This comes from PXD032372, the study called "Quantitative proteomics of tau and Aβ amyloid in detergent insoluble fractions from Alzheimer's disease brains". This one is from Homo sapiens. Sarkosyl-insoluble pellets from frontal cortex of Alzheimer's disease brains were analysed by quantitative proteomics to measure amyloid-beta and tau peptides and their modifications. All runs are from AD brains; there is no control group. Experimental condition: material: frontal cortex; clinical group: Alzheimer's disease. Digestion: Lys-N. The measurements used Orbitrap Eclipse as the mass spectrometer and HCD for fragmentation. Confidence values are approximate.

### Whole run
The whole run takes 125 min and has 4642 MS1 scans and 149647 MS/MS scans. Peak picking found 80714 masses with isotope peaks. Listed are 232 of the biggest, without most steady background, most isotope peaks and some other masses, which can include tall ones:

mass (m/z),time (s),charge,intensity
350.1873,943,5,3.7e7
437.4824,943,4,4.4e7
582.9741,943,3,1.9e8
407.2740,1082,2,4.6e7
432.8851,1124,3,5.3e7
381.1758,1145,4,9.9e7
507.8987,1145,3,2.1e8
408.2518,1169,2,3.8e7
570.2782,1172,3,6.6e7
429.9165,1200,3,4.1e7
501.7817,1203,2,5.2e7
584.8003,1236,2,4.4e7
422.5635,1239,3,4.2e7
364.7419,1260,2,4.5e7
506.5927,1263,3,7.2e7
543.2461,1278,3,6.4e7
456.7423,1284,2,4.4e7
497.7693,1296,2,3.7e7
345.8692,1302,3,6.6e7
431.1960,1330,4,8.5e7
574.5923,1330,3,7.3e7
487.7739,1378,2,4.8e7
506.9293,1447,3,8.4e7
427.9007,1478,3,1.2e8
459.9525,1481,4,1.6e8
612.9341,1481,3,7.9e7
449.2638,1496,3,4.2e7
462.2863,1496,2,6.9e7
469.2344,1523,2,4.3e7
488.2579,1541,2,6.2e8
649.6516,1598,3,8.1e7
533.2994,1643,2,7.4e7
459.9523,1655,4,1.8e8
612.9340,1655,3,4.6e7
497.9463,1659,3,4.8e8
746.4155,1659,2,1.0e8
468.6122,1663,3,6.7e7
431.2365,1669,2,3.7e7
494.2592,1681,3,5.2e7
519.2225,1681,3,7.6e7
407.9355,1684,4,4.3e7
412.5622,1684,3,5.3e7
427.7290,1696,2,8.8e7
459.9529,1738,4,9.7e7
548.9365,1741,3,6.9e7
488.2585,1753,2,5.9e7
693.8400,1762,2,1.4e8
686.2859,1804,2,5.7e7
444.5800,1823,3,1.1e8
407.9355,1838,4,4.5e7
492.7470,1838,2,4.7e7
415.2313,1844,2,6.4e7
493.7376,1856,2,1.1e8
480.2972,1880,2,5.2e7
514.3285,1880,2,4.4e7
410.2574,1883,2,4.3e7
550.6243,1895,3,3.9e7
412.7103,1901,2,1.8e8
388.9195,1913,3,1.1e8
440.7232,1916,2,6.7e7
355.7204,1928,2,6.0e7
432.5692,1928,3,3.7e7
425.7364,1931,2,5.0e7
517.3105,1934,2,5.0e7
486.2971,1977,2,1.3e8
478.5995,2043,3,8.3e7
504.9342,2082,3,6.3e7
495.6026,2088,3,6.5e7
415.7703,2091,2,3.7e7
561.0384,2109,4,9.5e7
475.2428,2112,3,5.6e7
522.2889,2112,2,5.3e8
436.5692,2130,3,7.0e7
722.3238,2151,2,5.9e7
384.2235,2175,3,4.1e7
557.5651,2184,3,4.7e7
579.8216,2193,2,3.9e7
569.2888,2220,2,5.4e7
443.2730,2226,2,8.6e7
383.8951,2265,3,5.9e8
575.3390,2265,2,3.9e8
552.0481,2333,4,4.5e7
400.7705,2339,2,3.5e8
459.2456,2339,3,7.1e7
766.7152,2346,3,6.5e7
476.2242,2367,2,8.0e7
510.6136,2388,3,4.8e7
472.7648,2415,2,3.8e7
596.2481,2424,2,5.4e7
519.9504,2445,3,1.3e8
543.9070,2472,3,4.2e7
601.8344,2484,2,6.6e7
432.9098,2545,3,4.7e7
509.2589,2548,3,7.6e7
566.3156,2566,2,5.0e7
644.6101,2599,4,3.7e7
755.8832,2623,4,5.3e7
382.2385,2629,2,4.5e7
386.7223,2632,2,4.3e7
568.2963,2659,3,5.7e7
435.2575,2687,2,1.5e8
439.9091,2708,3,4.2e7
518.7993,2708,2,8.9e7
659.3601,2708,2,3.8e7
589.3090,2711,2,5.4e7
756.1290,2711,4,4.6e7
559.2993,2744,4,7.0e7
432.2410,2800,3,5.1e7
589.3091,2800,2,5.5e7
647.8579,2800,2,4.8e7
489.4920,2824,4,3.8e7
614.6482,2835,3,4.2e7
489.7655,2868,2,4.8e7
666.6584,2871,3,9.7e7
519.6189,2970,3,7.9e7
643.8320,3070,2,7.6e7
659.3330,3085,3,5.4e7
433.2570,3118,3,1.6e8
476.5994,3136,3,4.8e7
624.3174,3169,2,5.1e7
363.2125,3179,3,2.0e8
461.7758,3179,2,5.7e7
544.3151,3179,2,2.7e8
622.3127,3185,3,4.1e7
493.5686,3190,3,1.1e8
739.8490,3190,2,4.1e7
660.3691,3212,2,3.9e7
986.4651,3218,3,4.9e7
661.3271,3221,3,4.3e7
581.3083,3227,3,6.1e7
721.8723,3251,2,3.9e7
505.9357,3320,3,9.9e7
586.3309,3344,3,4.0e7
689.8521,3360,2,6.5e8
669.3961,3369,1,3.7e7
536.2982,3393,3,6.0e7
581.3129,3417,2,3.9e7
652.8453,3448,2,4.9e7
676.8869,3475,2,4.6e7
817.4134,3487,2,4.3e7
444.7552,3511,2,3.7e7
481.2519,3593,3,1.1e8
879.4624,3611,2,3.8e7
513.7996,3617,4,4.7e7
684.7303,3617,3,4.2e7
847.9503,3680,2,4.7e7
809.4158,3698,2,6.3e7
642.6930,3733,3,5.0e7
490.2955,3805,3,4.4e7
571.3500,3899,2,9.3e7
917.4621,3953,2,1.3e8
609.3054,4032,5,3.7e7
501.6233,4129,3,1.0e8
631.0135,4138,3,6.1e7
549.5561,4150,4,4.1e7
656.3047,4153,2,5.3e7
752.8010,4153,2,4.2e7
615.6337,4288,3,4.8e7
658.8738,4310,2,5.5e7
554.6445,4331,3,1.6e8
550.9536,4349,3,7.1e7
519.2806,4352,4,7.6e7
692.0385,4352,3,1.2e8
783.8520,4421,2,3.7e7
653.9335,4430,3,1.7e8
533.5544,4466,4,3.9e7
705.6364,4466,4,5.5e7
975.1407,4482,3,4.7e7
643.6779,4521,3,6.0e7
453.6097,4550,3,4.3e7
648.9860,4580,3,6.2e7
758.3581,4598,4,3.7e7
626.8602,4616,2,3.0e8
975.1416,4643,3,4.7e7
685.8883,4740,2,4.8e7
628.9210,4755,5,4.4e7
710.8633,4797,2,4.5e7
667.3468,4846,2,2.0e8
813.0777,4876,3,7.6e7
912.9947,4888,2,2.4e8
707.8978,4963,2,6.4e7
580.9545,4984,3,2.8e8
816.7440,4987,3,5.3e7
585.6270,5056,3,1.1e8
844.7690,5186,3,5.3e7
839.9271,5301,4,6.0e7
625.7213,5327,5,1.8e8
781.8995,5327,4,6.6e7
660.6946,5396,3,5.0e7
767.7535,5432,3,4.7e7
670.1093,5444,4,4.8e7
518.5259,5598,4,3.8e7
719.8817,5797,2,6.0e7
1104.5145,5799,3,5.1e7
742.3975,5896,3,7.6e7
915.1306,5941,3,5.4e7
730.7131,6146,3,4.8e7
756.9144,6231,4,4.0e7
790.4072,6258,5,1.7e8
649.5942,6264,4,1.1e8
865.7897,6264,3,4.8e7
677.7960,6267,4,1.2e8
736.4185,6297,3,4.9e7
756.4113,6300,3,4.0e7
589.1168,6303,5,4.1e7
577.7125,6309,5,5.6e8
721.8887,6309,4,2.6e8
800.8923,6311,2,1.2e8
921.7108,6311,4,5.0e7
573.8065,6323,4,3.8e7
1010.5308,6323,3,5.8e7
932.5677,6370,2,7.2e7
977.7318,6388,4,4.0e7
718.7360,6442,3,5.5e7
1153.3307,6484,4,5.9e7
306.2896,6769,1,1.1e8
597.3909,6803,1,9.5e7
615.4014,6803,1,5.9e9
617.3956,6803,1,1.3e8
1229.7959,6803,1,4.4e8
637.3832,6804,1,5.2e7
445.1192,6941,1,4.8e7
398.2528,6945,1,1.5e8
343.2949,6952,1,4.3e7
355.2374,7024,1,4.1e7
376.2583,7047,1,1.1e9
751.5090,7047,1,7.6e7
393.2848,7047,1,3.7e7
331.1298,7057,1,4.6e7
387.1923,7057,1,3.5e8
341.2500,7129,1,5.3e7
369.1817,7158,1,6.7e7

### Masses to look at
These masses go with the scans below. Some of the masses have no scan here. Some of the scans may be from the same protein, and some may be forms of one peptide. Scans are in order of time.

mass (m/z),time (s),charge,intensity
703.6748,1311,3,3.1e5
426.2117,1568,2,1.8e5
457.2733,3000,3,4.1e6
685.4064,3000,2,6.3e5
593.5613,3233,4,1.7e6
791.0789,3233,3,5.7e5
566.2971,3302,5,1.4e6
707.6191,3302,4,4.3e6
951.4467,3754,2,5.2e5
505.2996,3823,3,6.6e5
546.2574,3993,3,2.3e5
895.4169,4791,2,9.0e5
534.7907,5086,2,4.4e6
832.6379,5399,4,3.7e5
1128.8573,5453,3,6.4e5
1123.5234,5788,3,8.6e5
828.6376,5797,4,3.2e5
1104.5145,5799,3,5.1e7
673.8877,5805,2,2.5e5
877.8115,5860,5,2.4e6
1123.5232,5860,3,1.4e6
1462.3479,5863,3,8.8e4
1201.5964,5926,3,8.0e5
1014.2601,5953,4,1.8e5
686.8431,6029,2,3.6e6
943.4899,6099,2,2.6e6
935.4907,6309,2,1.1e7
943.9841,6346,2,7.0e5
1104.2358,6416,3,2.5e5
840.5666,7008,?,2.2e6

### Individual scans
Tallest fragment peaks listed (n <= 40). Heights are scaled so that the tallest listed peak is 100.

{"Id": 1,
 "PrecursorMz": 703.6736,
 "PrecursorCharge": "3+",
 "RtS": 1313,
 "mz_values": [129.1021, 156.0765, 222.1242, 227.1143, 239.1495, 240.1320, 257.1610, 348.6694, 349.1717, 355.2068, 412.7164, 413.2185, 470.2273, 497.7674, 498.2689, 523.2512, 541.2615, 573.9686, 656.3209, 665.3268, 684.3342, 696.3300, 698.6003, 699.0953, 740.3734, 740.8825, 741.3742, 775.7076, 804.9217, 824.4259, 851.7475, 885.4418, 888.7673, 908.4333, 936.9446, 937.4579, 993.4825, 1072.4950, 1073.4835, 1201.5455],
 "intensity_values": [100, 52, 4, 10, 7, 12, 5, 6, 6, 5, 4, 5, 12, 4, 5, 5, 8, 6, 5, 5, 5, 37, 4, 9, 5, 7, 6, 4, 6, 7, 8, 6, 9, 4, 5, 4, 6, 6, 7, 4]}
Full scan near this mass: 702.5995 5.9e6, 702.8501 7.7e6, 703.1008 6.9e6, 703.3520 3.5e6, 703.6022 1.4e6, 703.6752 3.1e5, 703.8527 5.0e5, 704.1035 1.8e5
Peptide call: KAQHQDPGLGGTQEGARGEAT via the M+1 peak
ID confidence: long shot
Source protein: DnaJ homolog subfamily B member 2 (DNAJB2, P25686), if the peptide is right
Fragment matches: none

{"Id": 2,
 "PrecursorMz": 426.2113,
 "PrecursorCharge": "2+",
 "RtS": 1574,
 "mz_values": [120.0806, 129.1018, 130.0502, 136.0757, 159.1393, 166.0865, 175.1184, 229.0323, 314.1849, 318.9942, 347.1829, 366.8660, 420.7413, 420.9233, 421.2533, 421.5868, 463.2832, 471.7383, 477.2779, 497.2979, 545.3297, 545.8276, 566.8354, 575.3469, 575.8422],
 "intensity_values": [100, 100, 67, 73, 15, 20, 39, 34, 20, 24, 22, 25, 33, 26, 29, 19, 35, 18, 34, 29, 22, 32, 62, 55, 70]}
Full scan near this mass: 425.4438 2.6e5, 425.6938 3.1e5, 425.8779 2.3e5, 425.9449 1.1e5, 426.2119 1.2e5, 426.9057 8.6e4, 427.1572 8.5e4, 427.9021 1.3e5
Peptide call: unassigned

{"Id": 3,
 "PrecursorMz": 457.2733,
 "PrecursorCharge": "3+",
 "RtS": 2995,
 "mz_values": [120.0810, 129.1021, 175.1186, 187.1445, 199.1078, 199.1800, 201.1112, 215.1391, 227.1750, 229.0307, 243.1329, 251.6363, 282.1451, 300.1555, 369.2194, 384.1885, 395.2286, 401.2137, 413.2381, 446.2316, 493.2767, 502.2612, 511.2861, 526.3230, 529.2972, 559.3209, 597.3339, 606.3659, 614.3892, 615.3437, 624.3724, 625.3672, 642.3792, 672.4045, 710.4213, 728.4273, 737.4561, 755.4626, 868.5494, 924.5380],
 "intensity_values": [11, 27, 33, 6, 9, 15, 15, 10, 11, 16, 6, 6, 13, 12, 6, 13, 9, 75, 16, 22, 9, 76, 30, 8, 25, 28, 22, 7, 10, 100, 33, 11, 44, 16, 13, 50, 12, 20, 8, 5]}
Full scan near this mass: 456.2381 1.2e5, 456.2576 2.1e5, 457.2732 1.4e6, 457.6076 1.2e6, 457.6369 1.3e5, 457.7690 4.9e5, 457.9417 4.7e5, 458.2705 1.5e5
Peptide call: KTPTTILLTPER
ID confidence: near certain
Source protein: Heat shock 70 kDa protein 12A (HSPA12A, O43301)
Fragment matches: 175.12 (y1), 187.14 (int(TI-28)), 199.11 (int(TP)), 199.18 (int(IL-28)), 201.11 (y3^2), 215.14 (int(TI)), 227.18 (int(IL)), 251.64 (y4^2), 282.15 (int(TPT-18)), 300.16 (int(TPT)), 384.19 (y3-17), 401.21 (y3), 413.24 (int(PTTI)), 502.26 (y4), 511.29 (b5-18), 526.32 (int(PTTIL)), 529.30 (b5), 597.33 (y5-18), 614.39 (a6), 615.34 (y5), 624.37 (b6-18), 642.38 (b6), 710.42 (y6-18), 728.43 (y6), 737.46 (b7-18), 755.46 (b7), 868.55 (b8), 924.54 (y8-18)

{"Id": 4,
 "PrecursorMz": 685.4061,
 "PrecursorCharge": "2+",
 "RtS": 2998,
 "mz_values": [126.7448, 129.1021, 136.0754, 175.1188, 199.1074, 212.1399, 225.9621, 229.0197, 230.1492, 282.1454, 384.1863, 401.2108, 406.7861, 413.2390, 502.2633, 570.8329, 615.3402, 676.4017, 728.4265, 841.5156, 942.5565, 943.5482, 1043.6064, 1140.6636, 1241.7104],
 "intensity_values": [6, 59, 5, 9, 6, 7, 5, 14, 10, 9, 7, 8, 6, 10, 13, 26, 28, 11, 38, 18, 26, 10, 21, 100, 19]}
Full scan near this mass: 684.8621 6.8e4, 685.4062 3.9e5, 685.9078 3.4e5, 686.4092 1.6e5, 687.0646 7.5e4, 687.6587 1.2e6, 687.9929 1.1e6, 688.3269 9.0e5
The same neutral mass as scan 3, at another charge and at about the same time. Recurring here: that scan's y1, y3, y4, y5 and y6.
Peptide call: KTPTTILLTPER
ID confidence: near certain
Source protein: Heat shock 70 kDa protein 12A (HSPA12A, O43301)
Fragment matches: 175.12 (y1), 199.11 (int(TP)), 212.14 (b2-18), 230.15 (b2), 384.19 (y3-17), 401.21 (y3), 413.24 (int(PTTI)), 502.26 (y4), 570.83 (y10^2), 615.34 (y5), 676.40 (prec-18^2), 728.43 (y6), 841.52 (y7), 942.56 (y8), 1043.61 (y9), 1140.66 (y10), 1241.71 (y11)

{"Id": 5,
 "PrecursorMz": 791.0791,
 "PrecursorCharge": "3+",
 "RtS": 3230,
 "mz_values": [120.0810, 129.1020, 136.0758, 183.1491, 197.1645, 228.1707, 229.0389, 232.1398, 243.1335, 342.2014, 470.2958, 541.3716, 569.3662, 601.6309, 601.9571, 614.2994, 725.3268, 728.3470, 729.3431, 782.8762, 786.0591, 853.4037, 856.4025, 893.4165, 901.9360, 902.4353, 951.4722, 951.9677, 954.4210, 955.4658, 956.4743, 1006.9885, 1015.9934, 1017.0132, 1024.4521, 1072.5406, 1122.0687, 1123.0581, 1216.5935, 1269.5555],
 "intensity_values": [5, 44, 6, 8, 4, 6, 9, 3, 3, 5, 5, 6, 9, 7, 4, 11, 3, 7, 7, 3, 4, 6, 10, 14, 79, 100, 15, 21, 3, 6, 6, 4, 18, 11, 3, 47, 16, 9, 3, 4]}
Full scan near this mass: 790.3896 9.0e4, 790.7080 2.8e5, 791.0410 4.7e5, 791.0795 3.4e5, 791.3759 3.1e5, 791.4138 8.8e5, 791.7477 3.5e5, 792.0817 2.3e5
Peptide call: KVLEVPPVVYSRQEQEEEGR
ID confidence: very likely
Source protein: Cytosolic acyl coenzyme A thioester hydrolase (ACOT7, O00154)
Fragment matches: 136.08 (Imm-Y), 228.17 (b2), 232.14 (y2), 243.13 (int(LE)), 342.20 (int(VLE)), 470.30 (b4), 541.37 (a5), 569.37 (b5), 853.40 (y14^2), 893.42 (y15-17^2), 901.94 (y15^2), 902.44 (y15^2 13C), 951.47 (y16^2), 951.97 (y16^2 13C), 1006.99 (y17-18^2), 1015.99 (y17^2), 1072.54 (y18^2), 1122.07 (y19^2)
Looks chimeric with: KQDSSTGSYSINFVQNPNNNR [z=3] - 614.30 (y5), 728.35 (y6), 856.40 (y7), 954.42 (b9), 955.47 (y8)

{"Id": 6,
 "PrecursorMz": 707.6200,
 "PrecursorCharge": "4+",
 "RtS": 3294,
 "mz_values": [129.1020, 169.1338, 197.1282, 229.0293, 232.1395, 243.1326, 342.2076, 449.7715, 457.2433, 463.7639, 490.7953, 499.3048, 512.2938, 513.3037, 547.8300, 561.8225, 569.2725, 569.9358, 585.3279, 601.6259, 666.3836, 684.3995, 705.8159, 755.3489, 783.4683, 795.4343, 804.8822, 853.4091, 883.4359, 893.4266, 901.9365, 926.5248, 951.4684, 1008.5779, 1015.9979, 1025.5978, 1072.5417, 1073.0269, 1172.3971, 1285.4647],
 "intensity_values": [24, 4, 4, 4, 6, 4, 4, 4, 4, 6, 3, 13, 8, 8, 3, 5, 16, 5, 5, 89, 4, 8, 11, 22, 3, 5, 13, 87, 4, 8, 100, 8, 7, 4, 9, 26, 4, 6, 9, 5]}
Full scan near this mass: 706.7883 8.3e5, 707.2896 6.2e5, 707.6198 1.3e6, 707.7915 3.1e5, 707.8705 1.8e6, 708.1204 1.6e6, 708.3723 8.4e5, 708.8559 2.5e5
Against scan 5, the neutral mass is about 456.24 Da heavier. Shared peaks include that scan's y2, y14^2, y15^2, y16^2, y17^2 and y18^2. Moved by the same mass: scan 5's b2 to 684.40 (b6 here), b4 to 926.52 (b8 here), b5 to 1025.60 (b9 here).
Peptide call: KNVDKVLEVPPVVYSRQEQEEEGR
ID confidence: near certain
Source protein: Cytosolic acyl coenzyme A thioester hydrolase (ACOT7, O00154)
Fragment matches: 169.13 (int(VP-28)), 197.13 (int(VP)), 232.14 (y2), 243.13 (int(LE)), 342.21 (b3), 457.24 (b4), 463.76 (b8^2), 513.30 (b9^2), 561.82 (b10^2), 569.27 (y14^3), 585.33 (b5), 601.63 (y15^3), 666.38 (b6-18), 684.40 (b6), 705.82 (y11^2), 755.35 (y12^2), 804.88 (y13^2), 853.41 (y14^2), 893.43 (y15-17^2), 901.94 (y15^2), 926.52 (b8), 951.47 (y16^2), 1008.58 (b9-17), 1016.00 (y17^2), 1025.60 (b9), 1072.54 (y18^2)

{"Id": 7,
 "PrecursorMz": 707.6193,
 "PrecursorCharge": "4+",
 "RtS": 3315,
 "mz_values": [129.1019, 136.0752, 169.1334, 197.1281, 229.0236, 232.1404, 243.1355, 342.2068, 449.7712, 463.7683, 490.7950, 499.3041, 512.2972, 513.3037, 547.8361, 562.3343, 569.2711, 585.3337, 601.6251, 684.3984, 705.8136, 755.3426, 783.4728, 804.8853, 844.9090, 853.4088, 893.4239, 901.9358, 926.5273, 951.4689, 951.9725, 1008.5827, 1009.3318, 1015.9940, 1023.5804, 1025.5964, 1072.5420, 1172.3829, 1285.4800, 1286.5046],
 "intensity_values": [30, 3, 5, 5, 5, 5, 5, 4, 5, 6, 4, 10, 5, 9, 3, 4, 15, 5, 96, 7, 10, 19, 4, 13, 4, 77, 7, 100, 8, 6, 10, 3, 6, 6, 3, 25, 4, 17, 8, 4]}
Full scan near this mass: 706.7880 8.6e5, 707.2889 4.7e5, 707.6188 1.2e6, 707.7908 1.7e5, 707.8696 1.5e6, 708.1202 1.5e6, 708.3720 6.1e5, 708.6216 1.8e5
Same precursor as scan 6 and at about the same time. Recurring here: that scan's y13^2, y14^2, y14^3, y15^2, y15^3, y16^2, y17^2 and y18^2.
Peptide call: KNVDKVLEVPPVVYSRQEQEEEGR
ID confidence: very likely
Source protein: Cytosolic acyl coenzyme A thioester hydrolase (ACOT7, O00154)
Fragment matches: 136.08 (Imm-Y), 169.13 (int(VP-28)), 197.13 (int(VP)), 232.14 (y2), 243.14 (int(LE)), 463.77 (b8^2), 513.30 (b9^2), 569.27 (y14^3), 585.33 (b5), 601.63 (y15^3), 684.40 (b6), 705.81 (y11^2), 755.34 (y12^2), 804.89 (y13^2), 853.41 (y14^2), 893.42 (y15-17^2), 901.94 (y15^2), 926.53 (b8), 951.47 (y16^2), 951.97 (y16^2 13C), 1015.99 (y17^2), 1025.60 (b9), 1072.54 (y18^2)

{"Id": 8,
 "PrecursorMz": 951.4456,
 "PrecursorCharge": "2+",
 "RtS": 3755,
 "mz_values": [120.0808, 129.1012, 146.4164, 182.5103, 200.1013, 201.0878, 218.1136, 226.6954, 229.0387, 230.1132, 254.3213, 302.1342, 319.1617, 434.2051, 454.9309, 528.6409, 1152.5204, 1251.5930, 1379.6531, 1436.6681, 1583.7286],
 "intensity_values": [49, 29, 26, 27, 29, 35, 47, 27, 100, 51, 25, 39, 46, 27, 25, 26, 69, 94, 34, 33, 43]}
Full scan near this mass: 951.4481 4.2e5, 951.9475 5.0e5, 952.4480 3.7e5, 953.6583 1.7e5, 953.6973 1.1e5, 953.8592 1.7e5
Peptide call: KAAVN(deam)GYSGSDTVGAGFTQA
ID confidence: likely
Source protein: Heat shock 70 kDa protein 12A (HSPA12A, O43301), if the peptide is right
Fragment matches: 120.08 (Imm-F), 200.10 (y2-18), 201.09 (y2-17), 218.11 (y2), 230.11 (int(TQ)), 302.13 (y3-17), 319.16 (y3), 434.21 (int(GFTQ)), 1152.52 (b12), 1251.59 (b13), 1379.65 (b15), 1436.67 (b16), 1583.73 (b17)

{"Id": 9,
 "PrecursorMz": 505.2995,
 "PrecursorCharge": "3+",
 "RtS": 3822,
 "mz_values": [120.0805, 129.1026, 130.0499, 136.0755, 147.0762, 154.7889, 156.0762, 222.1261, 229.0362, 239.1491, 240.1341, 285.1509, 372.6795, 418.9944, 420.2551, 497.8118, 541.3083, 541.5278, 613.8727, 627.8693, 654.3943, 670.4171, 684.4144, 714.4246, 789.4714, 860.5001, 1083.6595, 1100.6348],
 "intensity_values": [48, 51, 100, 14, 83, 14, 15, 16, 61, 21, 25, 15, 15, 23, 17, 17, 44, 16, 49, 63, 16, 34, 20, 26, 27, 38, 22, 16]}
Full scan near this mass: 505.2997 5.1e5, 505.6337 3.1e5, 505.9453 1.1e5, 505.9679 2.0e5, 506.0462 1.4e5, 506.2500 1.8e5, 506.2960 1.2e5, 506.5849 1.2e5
Peptide call: KQQGVLALRPYLQ
ID confidence: near certain
Source protein: Methionine--tRNA ligase, cytoplasmic (MARS1, P56192)
Fragment matches: 120.08 (b2-18^2), 130.05 (y1-17), 136.08 (Imm-Y), 147.08 (y1), 239.15 (b2-18), 240.13 (b2-17), 497.81 (b9^2), 541.31 (b5), 627.87 (b11^2), 654.39 (b6), 684.41 (b12^2), 789.47 (y6), 860.50 (y7)

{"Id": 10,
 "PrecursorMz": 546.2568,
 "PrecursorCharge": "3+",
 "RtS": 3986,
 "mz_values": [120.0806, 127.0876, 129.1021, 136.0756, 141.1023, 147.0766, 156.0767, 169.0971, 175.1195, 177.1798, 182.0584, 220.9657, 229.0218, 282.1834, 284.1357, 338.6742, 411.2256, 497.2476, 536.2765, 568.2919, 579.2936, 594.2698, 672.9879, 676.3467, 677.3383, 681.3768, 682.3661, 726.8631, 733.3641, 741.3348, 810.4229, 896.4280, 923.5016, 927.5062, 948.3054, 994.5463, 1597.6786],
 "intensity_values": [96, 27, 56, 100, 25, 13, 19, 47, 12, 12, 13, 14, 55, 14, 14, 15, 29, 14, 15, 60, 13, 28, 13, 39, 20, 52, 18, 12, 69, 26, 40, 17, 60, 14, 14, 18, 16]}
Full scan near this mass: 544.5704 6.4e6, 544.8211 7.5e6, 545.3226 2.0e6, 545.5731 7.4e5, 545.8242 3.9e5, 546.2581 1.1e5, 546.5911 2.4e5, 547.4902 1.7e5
Peptide call: KFASC(cam)FYGPFRDAA
ID confidence: very likely
Source protein: Delta-aminolevulinic acid dehydratase (ALAD, P13716)
Fragment matches: 120.08 (Imm-F), 136.08 (Imm-Y), 338.67 (y6^2), 579.29 (y5), 594.27 (b5), 676.35 (y6), 733.36 (y7), 741.33 (b6), 896.43 (y8)

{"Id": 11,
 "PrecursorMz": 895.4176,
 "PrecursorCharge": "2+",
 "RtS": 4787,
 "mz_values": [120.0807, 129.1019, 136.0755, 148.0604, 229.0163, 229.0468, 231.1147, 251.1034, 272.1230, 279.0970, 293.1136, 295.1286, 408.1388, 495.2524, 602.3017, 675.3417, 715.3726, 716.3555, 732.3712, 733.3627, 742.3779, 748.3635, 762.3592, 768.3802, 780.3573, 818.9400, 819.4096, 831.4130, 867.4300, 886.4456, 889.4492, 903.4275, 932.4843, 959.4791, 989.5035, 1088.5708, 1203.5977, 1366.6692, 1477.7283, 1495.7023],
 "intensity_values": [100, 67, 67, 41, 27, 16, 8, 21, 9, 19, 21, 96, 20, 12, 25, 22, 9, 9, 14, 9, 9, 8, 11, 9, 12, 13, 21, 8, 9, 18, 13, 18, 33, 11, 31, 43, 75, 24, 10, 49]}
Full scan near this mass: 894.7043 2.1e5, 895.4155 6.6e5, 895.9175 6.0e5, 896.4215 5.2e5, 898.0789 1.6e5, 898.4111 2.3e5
Peptide call: KATGGPYGSLGVDYEFE
ID confidence: near certain
Source protein: Heat shock 70 kDa protein 12A (HSPA12A, O43301)
Fragment matches: 120.08 (Imm-F), 136.08 (Imm-Y), 148.06 (y1), 251.10 (int(DY-28)), 272.12 (int(GVD)), 279.10 (int(DY)), 293.11 (int(YE)), 295.13 (y2), 408.14 (int(DYE)), 495.25 (b11^2), 602.30 (b13^2), 675.34 (b7), 732.37 (b8), 748.36 (b15^2), 819.41 (b9), 932.48 (b10), 989.50 (b11), 1088.57 (b12), 1203.60 (b13), 1366.67 (b14), 1495.70 (b15)

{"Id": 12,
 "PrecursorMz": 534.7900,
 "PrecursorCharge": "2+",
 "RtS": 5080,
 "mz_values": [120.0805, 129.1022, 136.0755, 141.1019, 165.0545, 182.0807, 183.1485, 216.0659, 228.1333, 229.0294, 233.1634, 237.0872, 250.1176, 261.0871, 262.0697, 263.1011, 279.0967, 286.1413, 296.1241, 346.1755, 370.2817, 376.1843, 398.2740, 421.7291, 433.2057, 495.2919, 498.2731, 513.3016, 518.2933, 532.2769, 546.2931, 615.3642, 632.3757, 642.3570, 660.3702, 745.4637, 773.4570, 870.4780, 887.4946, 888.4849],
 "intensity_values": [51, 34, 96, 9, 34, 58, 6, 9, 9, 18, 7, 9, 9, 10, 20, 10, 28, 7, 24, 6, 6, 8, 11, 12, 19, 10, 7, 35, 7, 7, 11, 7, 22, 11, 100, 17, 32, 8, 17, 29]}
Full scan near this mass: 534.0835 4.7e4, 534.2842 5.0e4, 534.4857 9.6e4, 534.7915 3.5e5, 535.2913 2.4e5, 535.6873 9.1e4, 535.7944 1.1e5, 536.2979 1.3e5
Peptide call: KVGIDFLNY
ID confidence: near certain
Source protein: Heat shock 70 kDa protein 12A (HSPA12A, O43301)
Fragment matches: 120.08 (Imm-F), 136.08 (Imm-Y), 182.08 (y1), 228.13 (int(LN)), 263.10 (int(DF)), 279.10 (y2-17), 286.14 (int(GID)), 296.12 (y2), 370.28 (a4), 376.18 (int(IDF)), 398.27 (b4), 433.21 (int(GIDF)), 495.29 (b5-18), 513.30 (b5), 632.38 (a6), 642.36 (b6-18), 660.37 (b6), 745.46 (a7), 773.46 (b7), 870.48 (b8-17), 887.49 (b8)

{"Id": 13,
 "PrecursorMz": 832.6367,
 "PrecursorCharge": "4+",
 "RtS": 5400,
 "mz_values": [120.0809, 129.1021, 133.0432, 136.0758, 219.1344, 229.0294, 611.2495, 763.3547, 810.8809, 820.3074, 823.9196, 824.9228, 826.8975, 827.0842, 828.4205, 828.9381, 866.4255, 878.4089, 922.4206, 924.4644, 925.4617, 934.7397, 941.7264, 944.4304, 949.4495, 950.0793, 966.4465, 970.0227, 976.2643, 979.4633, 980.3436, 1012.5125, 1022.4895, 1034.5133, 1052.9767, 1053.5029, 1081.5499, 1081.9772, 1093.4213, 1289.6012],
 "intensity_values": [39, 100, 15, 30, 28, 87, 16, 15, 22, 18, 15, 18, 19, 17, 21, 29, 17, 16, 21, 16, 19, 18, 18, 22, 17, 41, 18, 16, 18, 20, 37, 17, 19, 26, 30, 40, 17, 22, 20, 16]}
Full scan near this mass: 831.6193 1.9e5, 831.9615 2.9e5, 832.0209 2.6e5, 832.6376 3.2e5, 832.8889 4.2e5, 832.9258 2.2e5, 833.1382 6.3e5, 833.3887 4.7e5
Peptide call: KEAESC(cam)DC(cam)LQGFQLTHSLGGGTGSGM(ox)GTLLIS
ID confidence: toss-up
Other contenders: KEAESC(cam)DC(cam)LQGFQLTHSLGGGTGSGM(ox)GTLLLS [long shot]
Mass alone cannot separate the I and L versions.
Source protein: Tubulin beta chain (TUBB, P07437) (or a close relative), if the peptide is right
Fragment matches, assuming the first: 120.08 (Imm-F), 133.04 (Imm-C(cam)), 219.13 (y2), 611.25 (b10^2), 820.31 (b7), 980.34 (b8), 1034.51 (y11-18), 1052.98 (b18^2), 1093.42 (b9)

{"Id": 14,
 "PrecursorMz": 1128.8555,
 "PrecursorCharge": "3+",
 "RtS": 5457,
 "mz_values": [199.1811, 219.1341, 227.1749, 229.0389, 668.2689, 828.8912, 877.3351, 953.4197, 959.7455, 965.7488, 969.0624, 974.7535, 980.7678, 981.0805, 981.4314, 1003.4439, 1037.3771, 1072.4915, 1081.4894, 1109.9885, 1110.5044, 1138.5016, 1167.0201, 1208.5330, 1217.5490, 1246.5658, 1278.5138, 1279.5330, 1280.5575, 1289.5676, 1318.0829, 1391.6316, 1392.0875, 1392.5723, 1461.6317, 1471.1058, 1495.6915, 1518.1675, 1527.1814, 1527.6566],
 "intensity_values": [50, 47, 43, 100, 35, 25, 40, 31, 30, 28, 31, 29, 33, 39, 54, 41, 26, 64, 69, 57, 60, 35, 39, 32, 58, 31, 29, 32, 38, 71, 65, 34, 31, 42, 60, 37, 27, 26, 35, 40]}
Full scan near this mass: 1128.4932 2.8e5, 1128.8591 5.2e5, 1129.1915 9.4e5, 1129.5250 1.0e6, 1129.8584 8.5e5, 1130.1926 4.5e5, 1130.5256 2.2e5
Peptide call: (cam)-KEAESC(cam)DC(cam)LQGFQLTHSLGGGTGSGM(ox)GTLLIS
ID confidence: long shot
Other contenders: (cam)-KEAESC(cam)DC(cam)LQGFQLTHSLGGGTGSGM(ox)GTLLLS [long shot]
Mass alone cannot separate the I and L versions.
Source protein: Tubulin beta chain (TUBB, P07437) (or a close relative), if the peptide is right
Fragment matches, assuming the first: 199.18 (int(LL-28)), 219.13 (y2), 227.17 (int(LL)), 668.27 (b11^2), 877.34 (b7), 981.43 (b16^2), 1037.38 (b8), 1072.49 (b18-18^2), 1081.49 (b18^2), 1109.99 (b19^2), 1138.50 (b20^2), 1167.02 (b21^2), 1208.53 (b22-18^2), 1217.55 (b22^2), 1278.51 (b10), 1280.56 (b24-18^2), 1289.57 (b24^2), 1318.08 (b25^2), 1461.63 (b28-18^2), 1518.17 (b29-18^2), 1527.18 (b29^2)

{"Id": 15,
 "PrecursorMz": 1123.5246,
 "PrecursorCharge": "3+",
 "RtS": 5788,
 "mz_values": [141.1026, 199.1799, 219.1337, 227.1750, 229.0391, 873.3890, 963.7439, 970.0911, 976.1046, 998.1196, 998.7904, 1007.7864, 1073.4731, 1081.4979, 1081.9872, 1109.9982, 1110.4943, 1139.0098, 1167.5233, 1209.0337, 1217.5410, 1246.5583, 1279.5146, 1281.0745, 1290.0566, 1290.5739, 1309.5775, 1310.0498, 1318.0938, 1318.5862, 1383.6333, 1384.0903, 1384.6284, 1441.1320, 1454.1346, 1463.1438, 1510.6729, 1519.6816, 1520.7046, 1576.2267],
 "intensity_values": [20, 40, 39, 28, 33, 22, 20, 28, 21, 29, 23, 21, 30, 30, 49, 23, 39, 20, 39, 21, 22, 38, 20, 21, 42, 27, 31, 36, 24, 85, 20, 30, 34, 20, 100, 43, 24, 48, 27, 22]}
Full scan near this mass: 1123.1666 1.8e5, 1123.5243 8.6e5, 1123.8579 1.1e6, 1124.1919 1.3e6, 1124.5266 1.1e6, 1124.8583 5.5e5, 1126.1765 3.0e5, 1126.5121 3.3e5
Peptide call: no confident match

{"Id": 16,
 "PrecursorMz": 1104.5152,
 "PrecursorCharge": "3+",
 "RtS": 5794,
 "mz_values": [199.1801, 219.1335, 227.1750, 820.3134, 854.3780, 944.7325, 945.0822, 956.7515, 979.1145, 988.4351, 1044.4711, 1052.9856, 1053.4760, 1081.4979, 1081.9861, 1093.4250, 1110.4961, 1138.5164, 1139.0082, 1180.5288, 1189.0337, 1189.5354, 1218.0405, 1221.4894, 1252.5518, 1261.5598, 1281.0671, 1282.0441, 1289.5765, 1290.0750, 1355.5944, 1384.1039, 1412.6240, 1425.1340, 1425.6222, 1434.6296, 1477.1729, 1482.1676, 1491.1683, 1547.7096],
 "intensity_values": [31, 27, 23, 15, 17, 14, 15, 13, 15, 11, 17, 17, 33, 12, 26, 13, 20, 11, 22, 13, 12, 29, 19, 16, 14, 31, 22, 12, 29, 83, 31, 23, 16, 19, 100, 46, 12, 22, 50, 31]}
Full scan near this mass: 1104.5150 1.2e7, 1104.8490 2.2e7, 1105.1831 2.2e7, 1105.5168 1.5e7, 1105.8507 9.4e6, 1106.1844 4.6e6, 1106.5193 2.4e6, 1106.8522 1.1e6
Peptide call: KEAESC(cam)DC(cam)LQGFQLTHSLGGGTGSGMGTLLIS
ID confidence: likely
Other contenders: KEAESC(cam)DC(cam)LQGFQLTHSLGGGTGSGMGTLLLS [long shot]
Mass alone cannot separate the I and L versions.
Source protein: Tubulin beta chain (TUBB, P07437) (or a close relative)
Fragment matches, assuming the first: 219.13 (y2), 820.31 (b7), 1044.47 (b18-17^2), 1052.99 (b18^2), 1081.50 (b19^2), 1093.43 (b9), 1138.52 (b21^2), 1139.01 (b21^2 13C), 1180.53 (b22-17^2), 1189.03 (b22^2), 1189.54 (b22^2 13C), 1221.49 (b10), 1252.55 (b24-17^2), 1281.07 (b25-17^2), 1289.58 (b25^2), 1290.08 (b25^2 13C), 1425.13 (b28-18^2), 1425.62 (b28-17^2), 1482.17 (b29-17^2)

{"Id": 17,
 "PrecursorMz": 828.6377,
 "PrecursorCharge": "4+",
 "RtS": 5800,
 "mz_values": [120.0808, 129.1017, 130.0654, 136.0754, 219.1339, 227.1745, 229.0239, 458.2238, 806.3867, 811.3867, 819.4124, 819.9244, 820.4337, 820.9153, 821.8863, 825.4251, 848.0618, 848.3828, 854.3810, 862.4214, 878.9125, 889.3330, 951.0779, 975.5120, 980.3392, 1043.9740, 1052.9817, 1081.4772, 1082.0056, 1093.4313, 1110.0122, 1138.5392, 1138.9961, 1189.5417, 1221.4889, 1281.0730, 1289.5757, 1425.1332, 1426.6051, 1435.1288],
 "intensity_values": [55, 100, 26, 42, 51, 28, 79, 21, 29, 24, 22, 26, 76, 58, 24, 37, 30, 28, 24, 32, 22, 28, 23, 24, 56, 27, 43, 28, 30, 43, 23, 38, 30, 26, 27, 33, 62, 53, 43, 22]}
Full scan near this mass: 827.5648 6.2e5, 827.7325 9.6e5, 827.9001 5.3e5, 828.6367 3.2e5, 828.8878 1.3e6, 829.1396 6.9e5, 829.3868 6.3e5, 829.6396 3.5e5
Peptide call: KEAESC(cam)DC(cam)LQGFQLTHSLGGGTGSGMGTLLIS
ID confidence: likely
Other contenders: KEAESC(cam)DC(cam)LQGFQLTHSLGGGTGSGMGTLLLS [long shot]
Mass alone cannot separate the I and L versions.
Source protein: Tubulin beta chain (TUBB, P07437) (or a close relative)
Fragment matches, assuming the first: 120.08 (Imm-F), 219.13 (y2), 458.22 (b4), 980.34 (b8), 1043.97 (b18-18^2), 1052.98 (b18^2), 1081.48 (b19^2), 1093.43 (b9), 1110.01 (b20^2), 1221.49 (b10), 1281.07 (b25-17^2), 1289.58 (b25^2), 1425.13 (b28-18^2)

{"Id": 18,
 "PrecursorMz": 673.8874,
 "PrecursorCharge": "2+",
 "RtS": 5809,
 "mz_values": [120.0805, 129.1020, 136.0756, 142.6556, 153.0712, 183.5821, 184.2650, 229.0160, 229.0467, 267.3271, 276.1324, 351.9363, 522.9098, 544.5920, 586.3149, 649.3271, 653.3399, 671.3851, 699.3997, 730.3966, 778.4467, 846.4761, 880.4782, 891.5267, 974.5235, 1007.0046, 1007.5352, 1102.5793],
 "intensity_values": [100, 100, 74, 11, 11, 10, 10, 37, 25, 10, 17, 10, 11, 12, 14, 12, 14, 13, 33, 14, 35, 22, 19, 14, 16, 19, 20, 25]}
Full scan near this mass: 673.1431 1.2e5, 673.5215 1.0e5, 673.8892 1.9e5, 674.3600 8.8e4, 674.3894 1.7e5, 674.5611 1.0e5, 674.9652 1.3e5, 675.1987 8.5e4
Peptide call: KITQDIFQQLL
ID confidence: near certain
Source protein: Methionine--tRNA ligase, cytoplasmic (MARS1, P56192)
Fragment matches: 120.08 (Imm-F), 586.31 (b5), 699.40 (b6), 974.52 (b8), 1102.58 (b9)

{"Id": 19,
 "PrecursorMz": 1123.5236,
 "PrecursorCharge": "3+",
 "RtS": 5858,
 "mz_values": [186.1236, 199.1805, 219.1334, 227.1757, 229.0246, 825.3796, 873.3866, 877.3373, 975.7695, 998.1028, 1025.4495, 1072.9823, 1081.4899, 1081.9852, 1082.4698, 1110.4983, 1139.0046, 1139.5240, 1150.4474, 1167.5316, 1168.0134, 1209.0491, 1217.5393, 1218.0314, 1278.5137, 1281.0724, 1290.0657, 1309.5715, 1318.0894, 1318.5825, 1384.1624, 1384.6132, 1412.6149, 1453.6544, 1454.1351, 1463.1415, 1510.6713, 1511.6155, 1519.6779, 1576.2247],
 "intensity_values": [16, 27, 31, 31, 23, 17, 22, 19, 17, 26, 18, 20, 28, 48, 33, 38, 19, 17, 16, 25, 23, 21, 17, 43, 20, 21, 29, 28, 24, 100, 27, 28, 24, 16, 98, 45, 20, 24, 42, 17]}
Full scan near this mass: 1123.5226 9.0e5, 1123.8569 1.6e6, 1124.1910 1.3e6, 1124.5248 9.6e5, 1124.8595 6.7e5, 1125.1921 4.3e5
Peptide call: (cam)-KEAESC(cam)DC(cam)LQGFQLTHSLGGGTGSGMGTLLIS
ID confidence: long shot
Other contenders: (cam)-KEAESC(cam)DC(cam)LQGFQLTHSLGGGTGSGMGTLLLS [long shot]
Mass alone cannot separate the I and L versions.
Source protein: Tubulin beta chain (TUBB, P07437) (or a close relative), if the peptide is right
Fragment matches, assuming the first: 186.12 (b1), 219.13 (y2), 877.34 (b7), 1072.98 (b18-17^2), 1081.49 (b18^2), 1081.99 (b18^2 13C), 1150.45 (b9), 1209.05 (b22-17^2), 1217.54 (b22^2), 1218.03 (b22^2 13C), 1278.51 (b10), 1281.07 (b24-17^2), 1309.57 (b25-17^2), 1318.09 (b25^2), 1384.16 (y27^2), 1453.65 (b28-18^2), 1454.14 (b28-17^2), 1510.67 (b29-17^2)

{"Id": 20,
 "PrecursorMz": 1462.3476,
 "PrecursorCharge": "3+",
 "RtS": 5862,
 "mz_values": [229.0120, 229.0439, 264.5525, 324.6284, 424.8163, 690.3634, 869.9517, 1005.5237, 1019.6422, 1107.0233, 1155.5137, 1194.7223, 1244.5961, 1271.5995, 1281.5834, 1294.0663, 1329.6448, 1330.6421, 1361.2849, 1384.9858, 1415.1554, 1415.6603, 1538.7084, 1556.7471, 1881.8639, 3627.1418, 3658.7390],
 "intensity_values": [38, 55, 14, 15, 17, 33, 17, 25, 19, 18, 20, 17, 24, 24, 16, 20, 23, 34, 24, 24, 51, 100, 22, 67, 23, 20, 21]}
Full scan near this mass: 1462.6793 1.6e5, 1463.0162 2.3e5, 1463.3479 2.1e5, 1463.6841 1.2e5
Peptide call: KFWEVISDEHGIDPTGTYHGDSDLQLDRISVYYNEATGG
ID confidence: toss-up
Source protein: Tubulin beta chain (TUBB, P07437), if the peptide is right
Fragment matches: 690.36 (b5), 1005.52 (b8), 1107.02 (b19^2), 1271.60 (b10), 1294.07 (b23^2), 1329.64 (y12), 1330.64 (y12 13C), 1415.16 (y26^2), 1415.66 (y26^2 13C), 1538.71 (b13-18), 1556.75 (b13)

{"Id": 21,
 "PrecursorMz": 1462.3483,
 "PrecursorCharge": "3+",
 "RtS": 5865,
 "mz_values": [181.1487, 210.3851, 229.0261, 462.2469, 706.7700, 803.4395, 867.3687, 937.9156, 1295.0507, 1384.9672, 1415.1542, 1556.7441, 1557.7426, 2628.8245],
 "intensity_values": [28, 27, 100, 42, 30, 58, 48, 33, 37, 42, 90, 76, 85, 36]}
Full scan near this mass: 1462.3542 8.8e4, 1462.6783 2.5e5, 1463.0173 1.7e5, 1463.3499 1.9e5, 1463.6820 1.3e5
Peptide call: KFWEVISDEHGIDPTGTYHGDSDLQLDRISVYYNEATGG
ID confidence: toss-up
Source protein: Tubulin beta chain (TUBB, P07437), if the peptide is right
Fragment matches: 462.25 (b3), 803.44 (b6), 1415.15 (y26^2), 1557.74 (y14)

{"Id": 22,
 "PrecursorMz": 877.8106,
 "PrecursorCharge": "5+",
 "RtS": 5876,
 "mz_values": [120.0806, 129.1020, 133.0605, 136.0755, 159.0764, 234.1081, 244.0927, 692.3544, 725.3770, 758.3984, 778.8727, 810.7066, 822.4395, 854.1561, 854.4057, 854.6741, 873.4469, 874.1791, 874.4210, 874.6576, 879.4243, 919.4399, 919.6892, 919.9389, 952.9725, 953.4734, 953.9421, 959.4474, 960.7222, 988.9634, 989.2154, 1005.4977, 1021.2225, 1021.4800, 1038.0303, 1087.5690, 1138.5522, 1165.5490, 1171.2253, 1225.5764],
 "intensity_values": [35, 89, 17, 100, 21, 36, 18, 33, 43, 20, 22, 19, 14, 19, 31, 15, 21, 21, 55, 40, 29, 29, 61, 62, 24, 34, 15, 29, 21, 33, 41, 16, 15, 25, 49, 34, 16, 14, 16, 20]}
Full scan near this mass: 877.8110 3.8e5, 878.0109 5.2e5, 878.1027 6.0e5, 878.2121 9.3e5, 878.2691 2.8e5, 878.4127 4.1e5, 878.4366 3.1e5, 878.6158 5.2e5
Peptide call: KFWEVISDEHGIDPTGTYHGDSDLQLDRISVYYNEATGG
ID confidence: toss-up
Source protein: Tubulin beta chain (TUBB, P07437), if the peptide is right
Fragment matches: 120.08 (Imm-F), 133.06 (y2), 136.08 (Imm-Y), 234.11 (y3), 778.87 (b13^2), 873.45 (b7-17), 1005.50 (b8), 1171.23 (b31^3), 1225.58 (b32^3)

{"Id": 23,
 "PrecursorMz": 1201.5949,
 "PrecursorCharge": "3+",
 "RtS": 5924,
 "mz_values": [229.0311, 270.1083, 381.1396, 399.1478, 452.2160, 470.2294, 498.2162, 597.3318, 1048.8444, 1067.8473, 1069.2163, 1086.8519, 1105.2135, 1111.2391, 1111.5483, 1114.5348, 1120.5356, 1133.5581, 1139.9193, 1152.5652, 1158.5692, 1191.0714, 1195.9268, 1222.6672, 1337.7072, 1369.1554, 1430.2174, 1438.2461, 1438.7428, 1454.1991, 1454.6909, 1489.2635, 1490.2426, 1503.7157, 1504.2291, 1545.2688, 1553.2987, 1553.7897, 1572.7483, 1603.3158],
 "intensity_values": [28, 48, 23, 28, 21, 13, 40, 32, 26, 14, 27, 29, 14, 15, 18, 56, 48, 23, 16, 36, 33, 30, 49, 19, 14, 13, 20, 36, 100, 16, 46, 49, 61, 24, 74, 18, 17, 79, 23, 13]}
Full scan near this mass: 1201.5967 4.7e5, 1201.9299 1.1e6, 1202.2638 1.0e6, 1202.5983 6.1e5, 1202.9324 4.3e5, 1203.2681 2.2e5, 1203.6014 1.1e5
Peptide call: (ac)-SGPDVETPSAIQIC(cam)RIMRPDDANVAGNVHGGTIL
ID confidence: toss-up
Source protein: a variant or close relative of Cytosolic acyl coenzyme A thioester hydrolase (ACOT7, O00154), if the peptide is right
Fragment matches: 270.11 (int(GPD)), 381.14 (b4-18), 399.15 (b4), 470.23 (a5), 498.22 (b5), 597.33 (y6), 1133.56 (b20^2), 1191.07 (b21^2), 1195.93 (prec-17^3), 1222.67 (y13), 1337.71 (y14), 1438.25 (y27^2), 1438.74 (y27^2 13C), 1454.20 (b27^2), 1454.69 (b27^2 13C), 1503.72 (b28^2), 1504.23 (b28^2 13C), 1553.30 (y29^2)

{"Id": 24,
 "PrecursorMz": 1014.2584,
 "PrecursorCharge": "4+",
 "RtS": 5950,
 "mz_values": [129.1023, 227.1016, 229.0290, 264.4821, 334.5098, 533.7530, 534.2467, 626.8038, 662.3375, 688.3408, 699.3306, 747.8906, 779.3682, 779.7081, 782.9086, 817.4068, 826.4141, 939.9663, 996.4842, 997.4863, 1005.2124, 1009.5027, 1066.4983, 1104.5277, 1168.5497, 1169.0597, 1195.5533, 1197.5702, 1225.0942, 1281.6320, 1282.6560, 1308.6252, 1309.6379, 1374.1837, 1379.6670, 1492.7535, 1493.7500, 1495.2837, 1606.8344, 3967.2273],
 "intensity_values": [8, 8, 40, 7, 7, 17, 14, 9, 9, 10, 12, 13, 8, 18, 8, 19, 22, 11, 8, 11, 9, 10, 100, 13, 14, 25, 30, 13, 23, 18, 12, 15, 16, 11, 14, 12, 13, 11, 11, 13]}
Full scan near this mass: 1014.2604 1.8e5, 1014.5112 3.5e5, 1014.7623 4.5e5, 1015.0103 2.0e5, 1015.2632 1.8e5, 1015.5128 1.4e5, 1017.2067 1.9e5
Peptide call: KQFMRQAAYQAGLASPENSEQLIIALEPEAASIYC(cam)R
ID confidence: very likely
Source protein: Heat shock 70 kDa protein 12A (HSPA12A, O43301)
Fragment matches: 227.10 (int(PE)), 533.75 (y9^2), 662.34 (b11^2), 779.37 (b21^3), 779.71 (b21^3 13C), 782.91 (b14^2), 817.41 (b15-18^2), 826.41 (b15^2), 996.48 (b18^2), 1066.50 (y9), 1104.53 (b20^2), 1168.55 (b21^2), 1169.06 (b21^2 13C), 1195.55 (y10), 1225.09 (b22^2), 1281.63 (b23^2), 1308.63 (y11), 1309.64 (y11 13C), 1379.67 (y12), 1492.75 (y13), 1493.75 (b13)

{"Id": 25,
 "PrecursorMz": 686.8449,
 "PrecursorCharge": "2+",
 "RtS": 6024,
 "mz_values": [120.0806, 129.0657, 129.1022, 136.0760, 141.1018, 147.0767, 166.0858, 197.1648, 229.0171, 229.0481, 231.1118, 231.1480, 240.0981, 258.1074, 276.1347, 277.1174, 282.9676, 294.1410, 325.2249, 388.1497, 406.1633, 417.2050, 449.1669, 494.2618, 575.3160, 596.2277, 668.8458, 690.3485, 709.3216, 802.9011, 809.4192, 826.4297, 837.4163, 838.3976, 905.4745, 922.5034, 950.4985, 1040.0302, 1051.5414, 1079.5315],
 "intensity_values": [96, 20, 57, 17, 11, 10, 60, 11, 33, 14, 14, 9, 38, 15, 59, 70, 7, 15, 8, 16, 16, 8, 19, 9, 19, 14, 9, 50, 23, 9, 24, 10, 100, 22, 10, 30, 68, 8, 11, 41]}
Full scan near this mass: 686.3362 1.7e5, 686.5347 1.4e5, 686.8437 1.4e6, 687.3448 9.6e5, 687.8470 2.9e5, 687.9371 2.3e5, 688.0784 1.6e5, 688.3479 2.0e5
Peptide call: KIFGEDFIEQF
ID confidence: near certain
Source protein: Heat shock 70 kDa protein 12A (HSPA12A, O43301)
Fragment matches: 120.08 (Imm-F), 166.09 (y1), 240.10 (int(EQ-18)), 258.11 (int(EQ)), 276.13 (y2-18), 277.12 (y2-17), 294.14 (y2), 406.16 (y3-17), 449.17 (int(FGED)), 575.32 (b5), 690.35 (b6), 809.42 (a7), 837.42 (b7), 922.50 (a8), 950.50 (b8), 1051.54 (a9), 1079.53 (b9)

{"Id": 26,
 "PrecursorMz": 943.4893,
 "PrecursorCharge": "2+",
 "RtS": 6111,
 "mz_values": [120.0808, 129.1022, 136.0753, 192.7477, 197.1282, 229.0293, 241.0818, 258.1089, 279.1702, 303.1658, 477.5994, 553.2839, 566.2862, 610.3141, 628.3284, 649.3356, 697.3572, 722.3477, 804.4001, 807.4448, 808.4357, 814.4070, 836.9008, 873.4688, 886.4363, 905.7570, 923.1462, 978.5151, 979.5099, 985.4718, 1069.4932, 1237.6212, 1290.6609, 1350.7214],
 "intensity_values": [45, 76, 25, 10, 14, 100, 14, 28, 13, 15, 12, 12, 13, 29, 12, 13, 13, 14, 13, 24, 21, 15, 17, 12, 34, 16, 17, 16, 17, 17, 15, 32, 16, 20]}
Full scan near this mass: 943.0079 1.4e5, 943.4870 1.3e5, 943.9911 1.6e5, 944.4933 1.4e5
Peptide call: KM(ox)AVTFIGNSTAIQELF
ID confidence: very likely
Source protein: Tubulin beta chain (TUBB, P07437)
Fragment matches: 120.08 (Imm-F), 279.17 (y2), 610.31 (b12-18^2), 804.40 (b15^2), 807.44 (b7), 978.52 (b9), 979.51 (b9 13C), 1237.62 (b12), 1350.72 (b13)

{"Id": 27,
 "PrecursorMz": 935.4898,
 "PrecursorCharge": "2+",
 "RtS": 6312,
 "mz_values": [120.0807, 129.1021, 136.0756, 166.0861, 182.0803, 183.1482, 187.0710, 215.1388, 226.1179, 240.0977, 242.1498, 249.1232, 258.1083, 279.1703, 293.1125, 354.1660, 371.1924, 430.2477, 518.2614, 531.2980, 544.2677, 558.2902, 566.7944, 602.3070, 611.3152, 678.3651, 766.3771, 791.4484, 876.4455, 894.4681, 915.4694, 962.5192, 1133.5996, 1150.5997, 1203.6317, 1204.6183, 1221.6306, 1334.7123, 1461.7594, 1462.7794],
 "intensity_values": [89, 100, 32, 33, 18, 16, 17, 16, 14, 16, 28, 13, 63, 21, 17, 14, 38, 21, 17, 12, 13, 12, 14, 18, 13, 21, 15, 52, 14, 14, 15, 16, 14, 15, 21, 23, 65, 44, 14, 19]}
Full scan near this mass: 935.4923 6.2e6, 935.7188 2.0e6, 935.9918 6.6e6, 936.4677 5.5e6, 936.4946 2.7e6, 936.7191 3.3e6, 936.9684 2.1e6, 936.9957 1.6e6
Against scan 26, this peptide measures about 16.00 Da lighter. Recurring here: scan 26's y2. Shifted by that mass: that scan's b7 to 791.45, b9 to 962.52, b12 to 1221.63, b13 to 1334.71.
Peptide call: KMAVTFIGNSTAIQELF
ID confidence: near certain
Source protein: Tubulin beta chain (TUBB, P07437)
Fragment matches: 120.08 (Imm-F), 166.09 (y1), 240.10 (int(QE-18)), 242.15 (int(IQ)), 249.12 (int(TF)), 258.11 (int(QE)), 279.17 (y2), 371.19 (int(IQE)), 430.25 (b4), 518.26 (y4-18), 531.30 (b5), 566.79 (b11-18^2), 602.31 (b12-18^2), 611.32 (b12^2), 678.37 (b6), 791.45 (b7), 962.52 (b9), 1150.60 (b11), 1203.63 (b12-18), 1221.63 (b12), 1334.71 (b13), 1462.78 (b14)

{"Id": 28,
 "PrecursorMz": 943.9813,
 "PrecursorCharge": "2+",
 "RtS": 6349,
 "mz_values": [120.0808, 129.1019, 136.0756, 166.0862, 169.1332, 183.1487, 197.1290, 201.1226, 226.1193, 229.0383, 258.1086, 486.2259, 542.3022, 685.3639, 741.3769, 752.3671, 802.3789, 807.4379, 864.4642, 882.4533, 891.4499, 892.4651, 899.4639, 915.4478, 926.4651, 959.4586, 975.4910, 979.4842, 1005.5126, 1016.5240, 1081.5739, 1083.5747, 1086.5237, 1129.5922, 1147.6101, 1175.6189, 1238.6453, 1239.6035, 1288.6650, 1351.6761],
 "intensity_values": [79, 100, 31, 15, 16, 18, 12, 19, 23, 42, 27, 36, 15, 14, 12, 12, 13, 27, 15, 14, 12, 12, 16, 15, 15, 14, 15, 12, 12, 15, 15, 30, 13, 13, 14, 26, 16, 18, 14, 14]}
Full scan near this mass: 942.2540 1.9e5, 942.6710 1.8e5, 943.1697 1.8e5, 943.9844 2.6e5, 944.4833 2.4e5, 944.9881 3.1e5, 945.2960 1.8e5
Against scan 26, this peptide measures about 0.98 Da heavier. The peaks in common include scan 26's b7. Moved by the same mass: scan 26's b9 to 979.48, b13 to 1351.68.
Peptide call: KM(ox)AVTFIGN(deam)STAIQELF
ID confidence: very likely
Source protein: Tubulin beta chain (TUBB, P07437)
Fragment matches: 120.08 (Imm-F), 166.09 (y1), 807.44 (b7), 864.46 (b8), 891.45 (y8-17), 979.48 (b9), 1351.68 (b13)

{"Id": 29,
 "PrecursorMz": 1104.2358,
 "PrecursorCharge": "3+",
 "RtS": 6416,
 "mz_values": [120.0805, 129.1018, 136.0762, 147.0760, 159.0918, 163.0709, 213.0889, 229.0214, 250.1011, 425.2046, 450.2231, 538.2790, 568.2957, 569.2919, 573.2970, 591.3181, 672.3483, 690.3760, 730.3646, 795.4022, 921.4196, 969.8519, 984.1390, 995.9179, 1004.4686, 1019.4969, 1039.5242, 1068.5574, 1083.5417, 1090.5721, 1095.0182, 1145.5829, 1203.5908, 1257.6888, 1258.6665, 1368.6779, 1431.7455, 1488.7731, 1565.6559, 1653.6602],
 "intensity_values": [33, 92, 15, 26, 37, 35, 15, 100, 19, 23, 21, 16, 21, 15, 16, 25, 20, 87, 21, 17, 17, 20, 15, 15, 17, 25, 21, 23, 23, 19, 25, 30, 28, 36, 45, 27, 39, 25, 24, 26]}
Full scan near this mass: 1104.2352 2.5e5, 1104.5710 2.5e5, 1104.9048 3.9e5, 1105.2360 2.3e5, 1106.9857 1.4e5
Peptide call: KSEFVVPDLELPSWLTTGNYRIESVLSSSG
ID confidence: toss-up
Source protein: Ganglioside GM2 activator (GM2A, P17900), if the peptide is right
Fragment matches: 120.08 (Imm-F), 136.08 (Imm-Y), 159.09 (Imm-W), 163.07 (y2), 250.10 (y3), 450.22 (y5), 568.30 (int(PDLEL)), 573.30 (b5-18), 591.32 (b5), 690.38 (b6), 1257.69 (b11), 1368.68 (y13)

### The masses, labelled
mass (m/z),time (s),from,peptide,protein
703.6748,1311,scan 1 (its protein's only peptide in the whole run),KAQHQDPGLGGTQEGARGEAT via the M+1 peak (only a guess),"DNAJB2, if the peptide is right (rests on one peptide)"
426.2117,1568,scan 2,no label,-
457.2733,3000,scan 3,KTPTTILLTPER,HSPA12A
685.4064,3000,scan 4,KTPTTILLTPER,HSPA12A
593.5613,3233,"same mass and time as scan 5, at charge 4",KVLEVPPVVYSRQEQEEEGR,ACOT7
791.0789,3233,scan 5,KVLEVPPVVYSRQEQEEEGR,ACOT7
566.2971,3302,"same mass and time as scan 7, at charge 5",KNVDKVLEVPPVVYSRQEQEEEGR,ACOT7
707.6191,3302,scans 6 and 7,KNVDKVLEVPPVVYSRQEQEEEGR,ACOT7
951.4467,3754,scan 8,KAAVN(deam)GYSGSDTVGAGFTQA (uncertain),"HSPA12A, if the peptide is right"
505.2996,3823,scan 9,KQQGVLALRPYLQ,MARS1
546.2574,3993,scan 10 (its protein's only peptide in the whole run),KFASC(cam)FYGPFRDAA,ALAD (rests on one peptide)
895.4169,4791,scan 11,KATGGPYGSLGVDYEFE,HSPA12A
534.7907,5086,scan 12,KVGIDFLNY,HSPA12A
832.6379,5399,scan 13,KEAESC(cam)DC(cam)LQGFQLTHSLGGGTGSGM(ox)GTLLIS (uncertain),"TUBB (or a close relative), if the peptide is right"
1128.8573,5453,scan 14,(cam)-KEAESC(cam)DC(cam)LQGFQLTHSLGGGTGSGM(ox)GTLLIS (only a guess),"TUBB (or a close relative), if the peptide is right"
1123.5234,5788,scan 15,no label,-
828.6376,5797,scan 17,KEAESC(cam)DC(cam)LQGFQLTHSLGGGTGSGMGTLLIS (I or L uncertain),TUBB (or a close relative)
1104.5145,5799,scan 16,KEAESC(cam)DC(cam)LQGFQLTHSLGGGTGSGMGTLLIS (I or L uncertain),TUBB (or a close relative)
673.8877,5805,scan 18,KITQDIFQQLL,MARS1
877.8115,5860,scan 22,KFWEVISDEHGIDPTGTYHGDSDLQLDRISVYYNEATGG (uncertain),"TUBB, if the peptide is right"
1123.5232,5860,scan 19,(cam)-KEAESC(cam)DC(cam)LQGFQLTHSLGGGTGSGMGTLLIS (only a guess),"TUBB (or a close relative), if the peptide is right"
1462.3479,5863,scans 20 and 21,KFWEVISDEHGIDPTGTYHGDSDLQLDRISVYYNEATGG (uncertain),"TUBB, if the peptide is right"
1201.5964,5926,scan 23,(ac)-SGPDVETPSAIQIC(cam)RIMRPDDANVAGNVHGGTIL (uncertain),"a variant or close relative of ACOT7, if the peptide is right"
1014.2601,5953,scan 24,KQFMRQAAYQAGLASPENSEQLIIALEPEAASIYC(cam)R,HSPA12A
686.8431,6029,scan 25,KIFGEDFIEQF,HSPA12A
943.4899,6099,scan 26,KM(ox)AVTFIGNSTAIQELF,TUBB
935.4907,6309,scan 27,KMAVTFIGNSTAIQELF,TUBB
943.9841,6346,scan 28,KM(ox)AVTFIGN(deam)STAIQELF,TUBB
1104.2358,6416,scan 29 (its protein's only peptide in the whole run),KSEFVVPDLELPSWLTTGNYRIESVLSSSG (uncertain),"GM2A, if the peptide is right (rests on one peptide)"
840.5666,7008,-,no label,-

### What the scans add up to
- Scans 3, 4, 11, 12, 24 and 25: 5 peptides of Heat shock 70 kDa protein 12A (HSPA12A, O43301). These scans cover residues 98-109, 212-247, 340-356, 361-371 and 667-675 of its 675 residues. Scan 8 may belong here too.
- Scans 5, 6 and 7: 2 peptides of Cytosolic acyl coenzyme A thioester hydrolase (ACOT7, O00154). These scans cover residues 168-191 of its 380 residues. Scan 23 may belong here too.
- Scans 9 and 18: 2 peptides of Methionine--tRNA ligase, cytoplasmic (MARS1, P56192). These scans cover residues 191-203 and 364-374 of its 900 residues.
- Scans 16, 17, 26, 27 and 28: 2 peptides of Tubulin beta chain (TUBB, P07437). These scans cover residues 122-153 and 362-378 of its 444 residues. 1 of the peptides could also come from a close relative. Scans 13, 14, 19, 20, 21 and 22 may belong here too.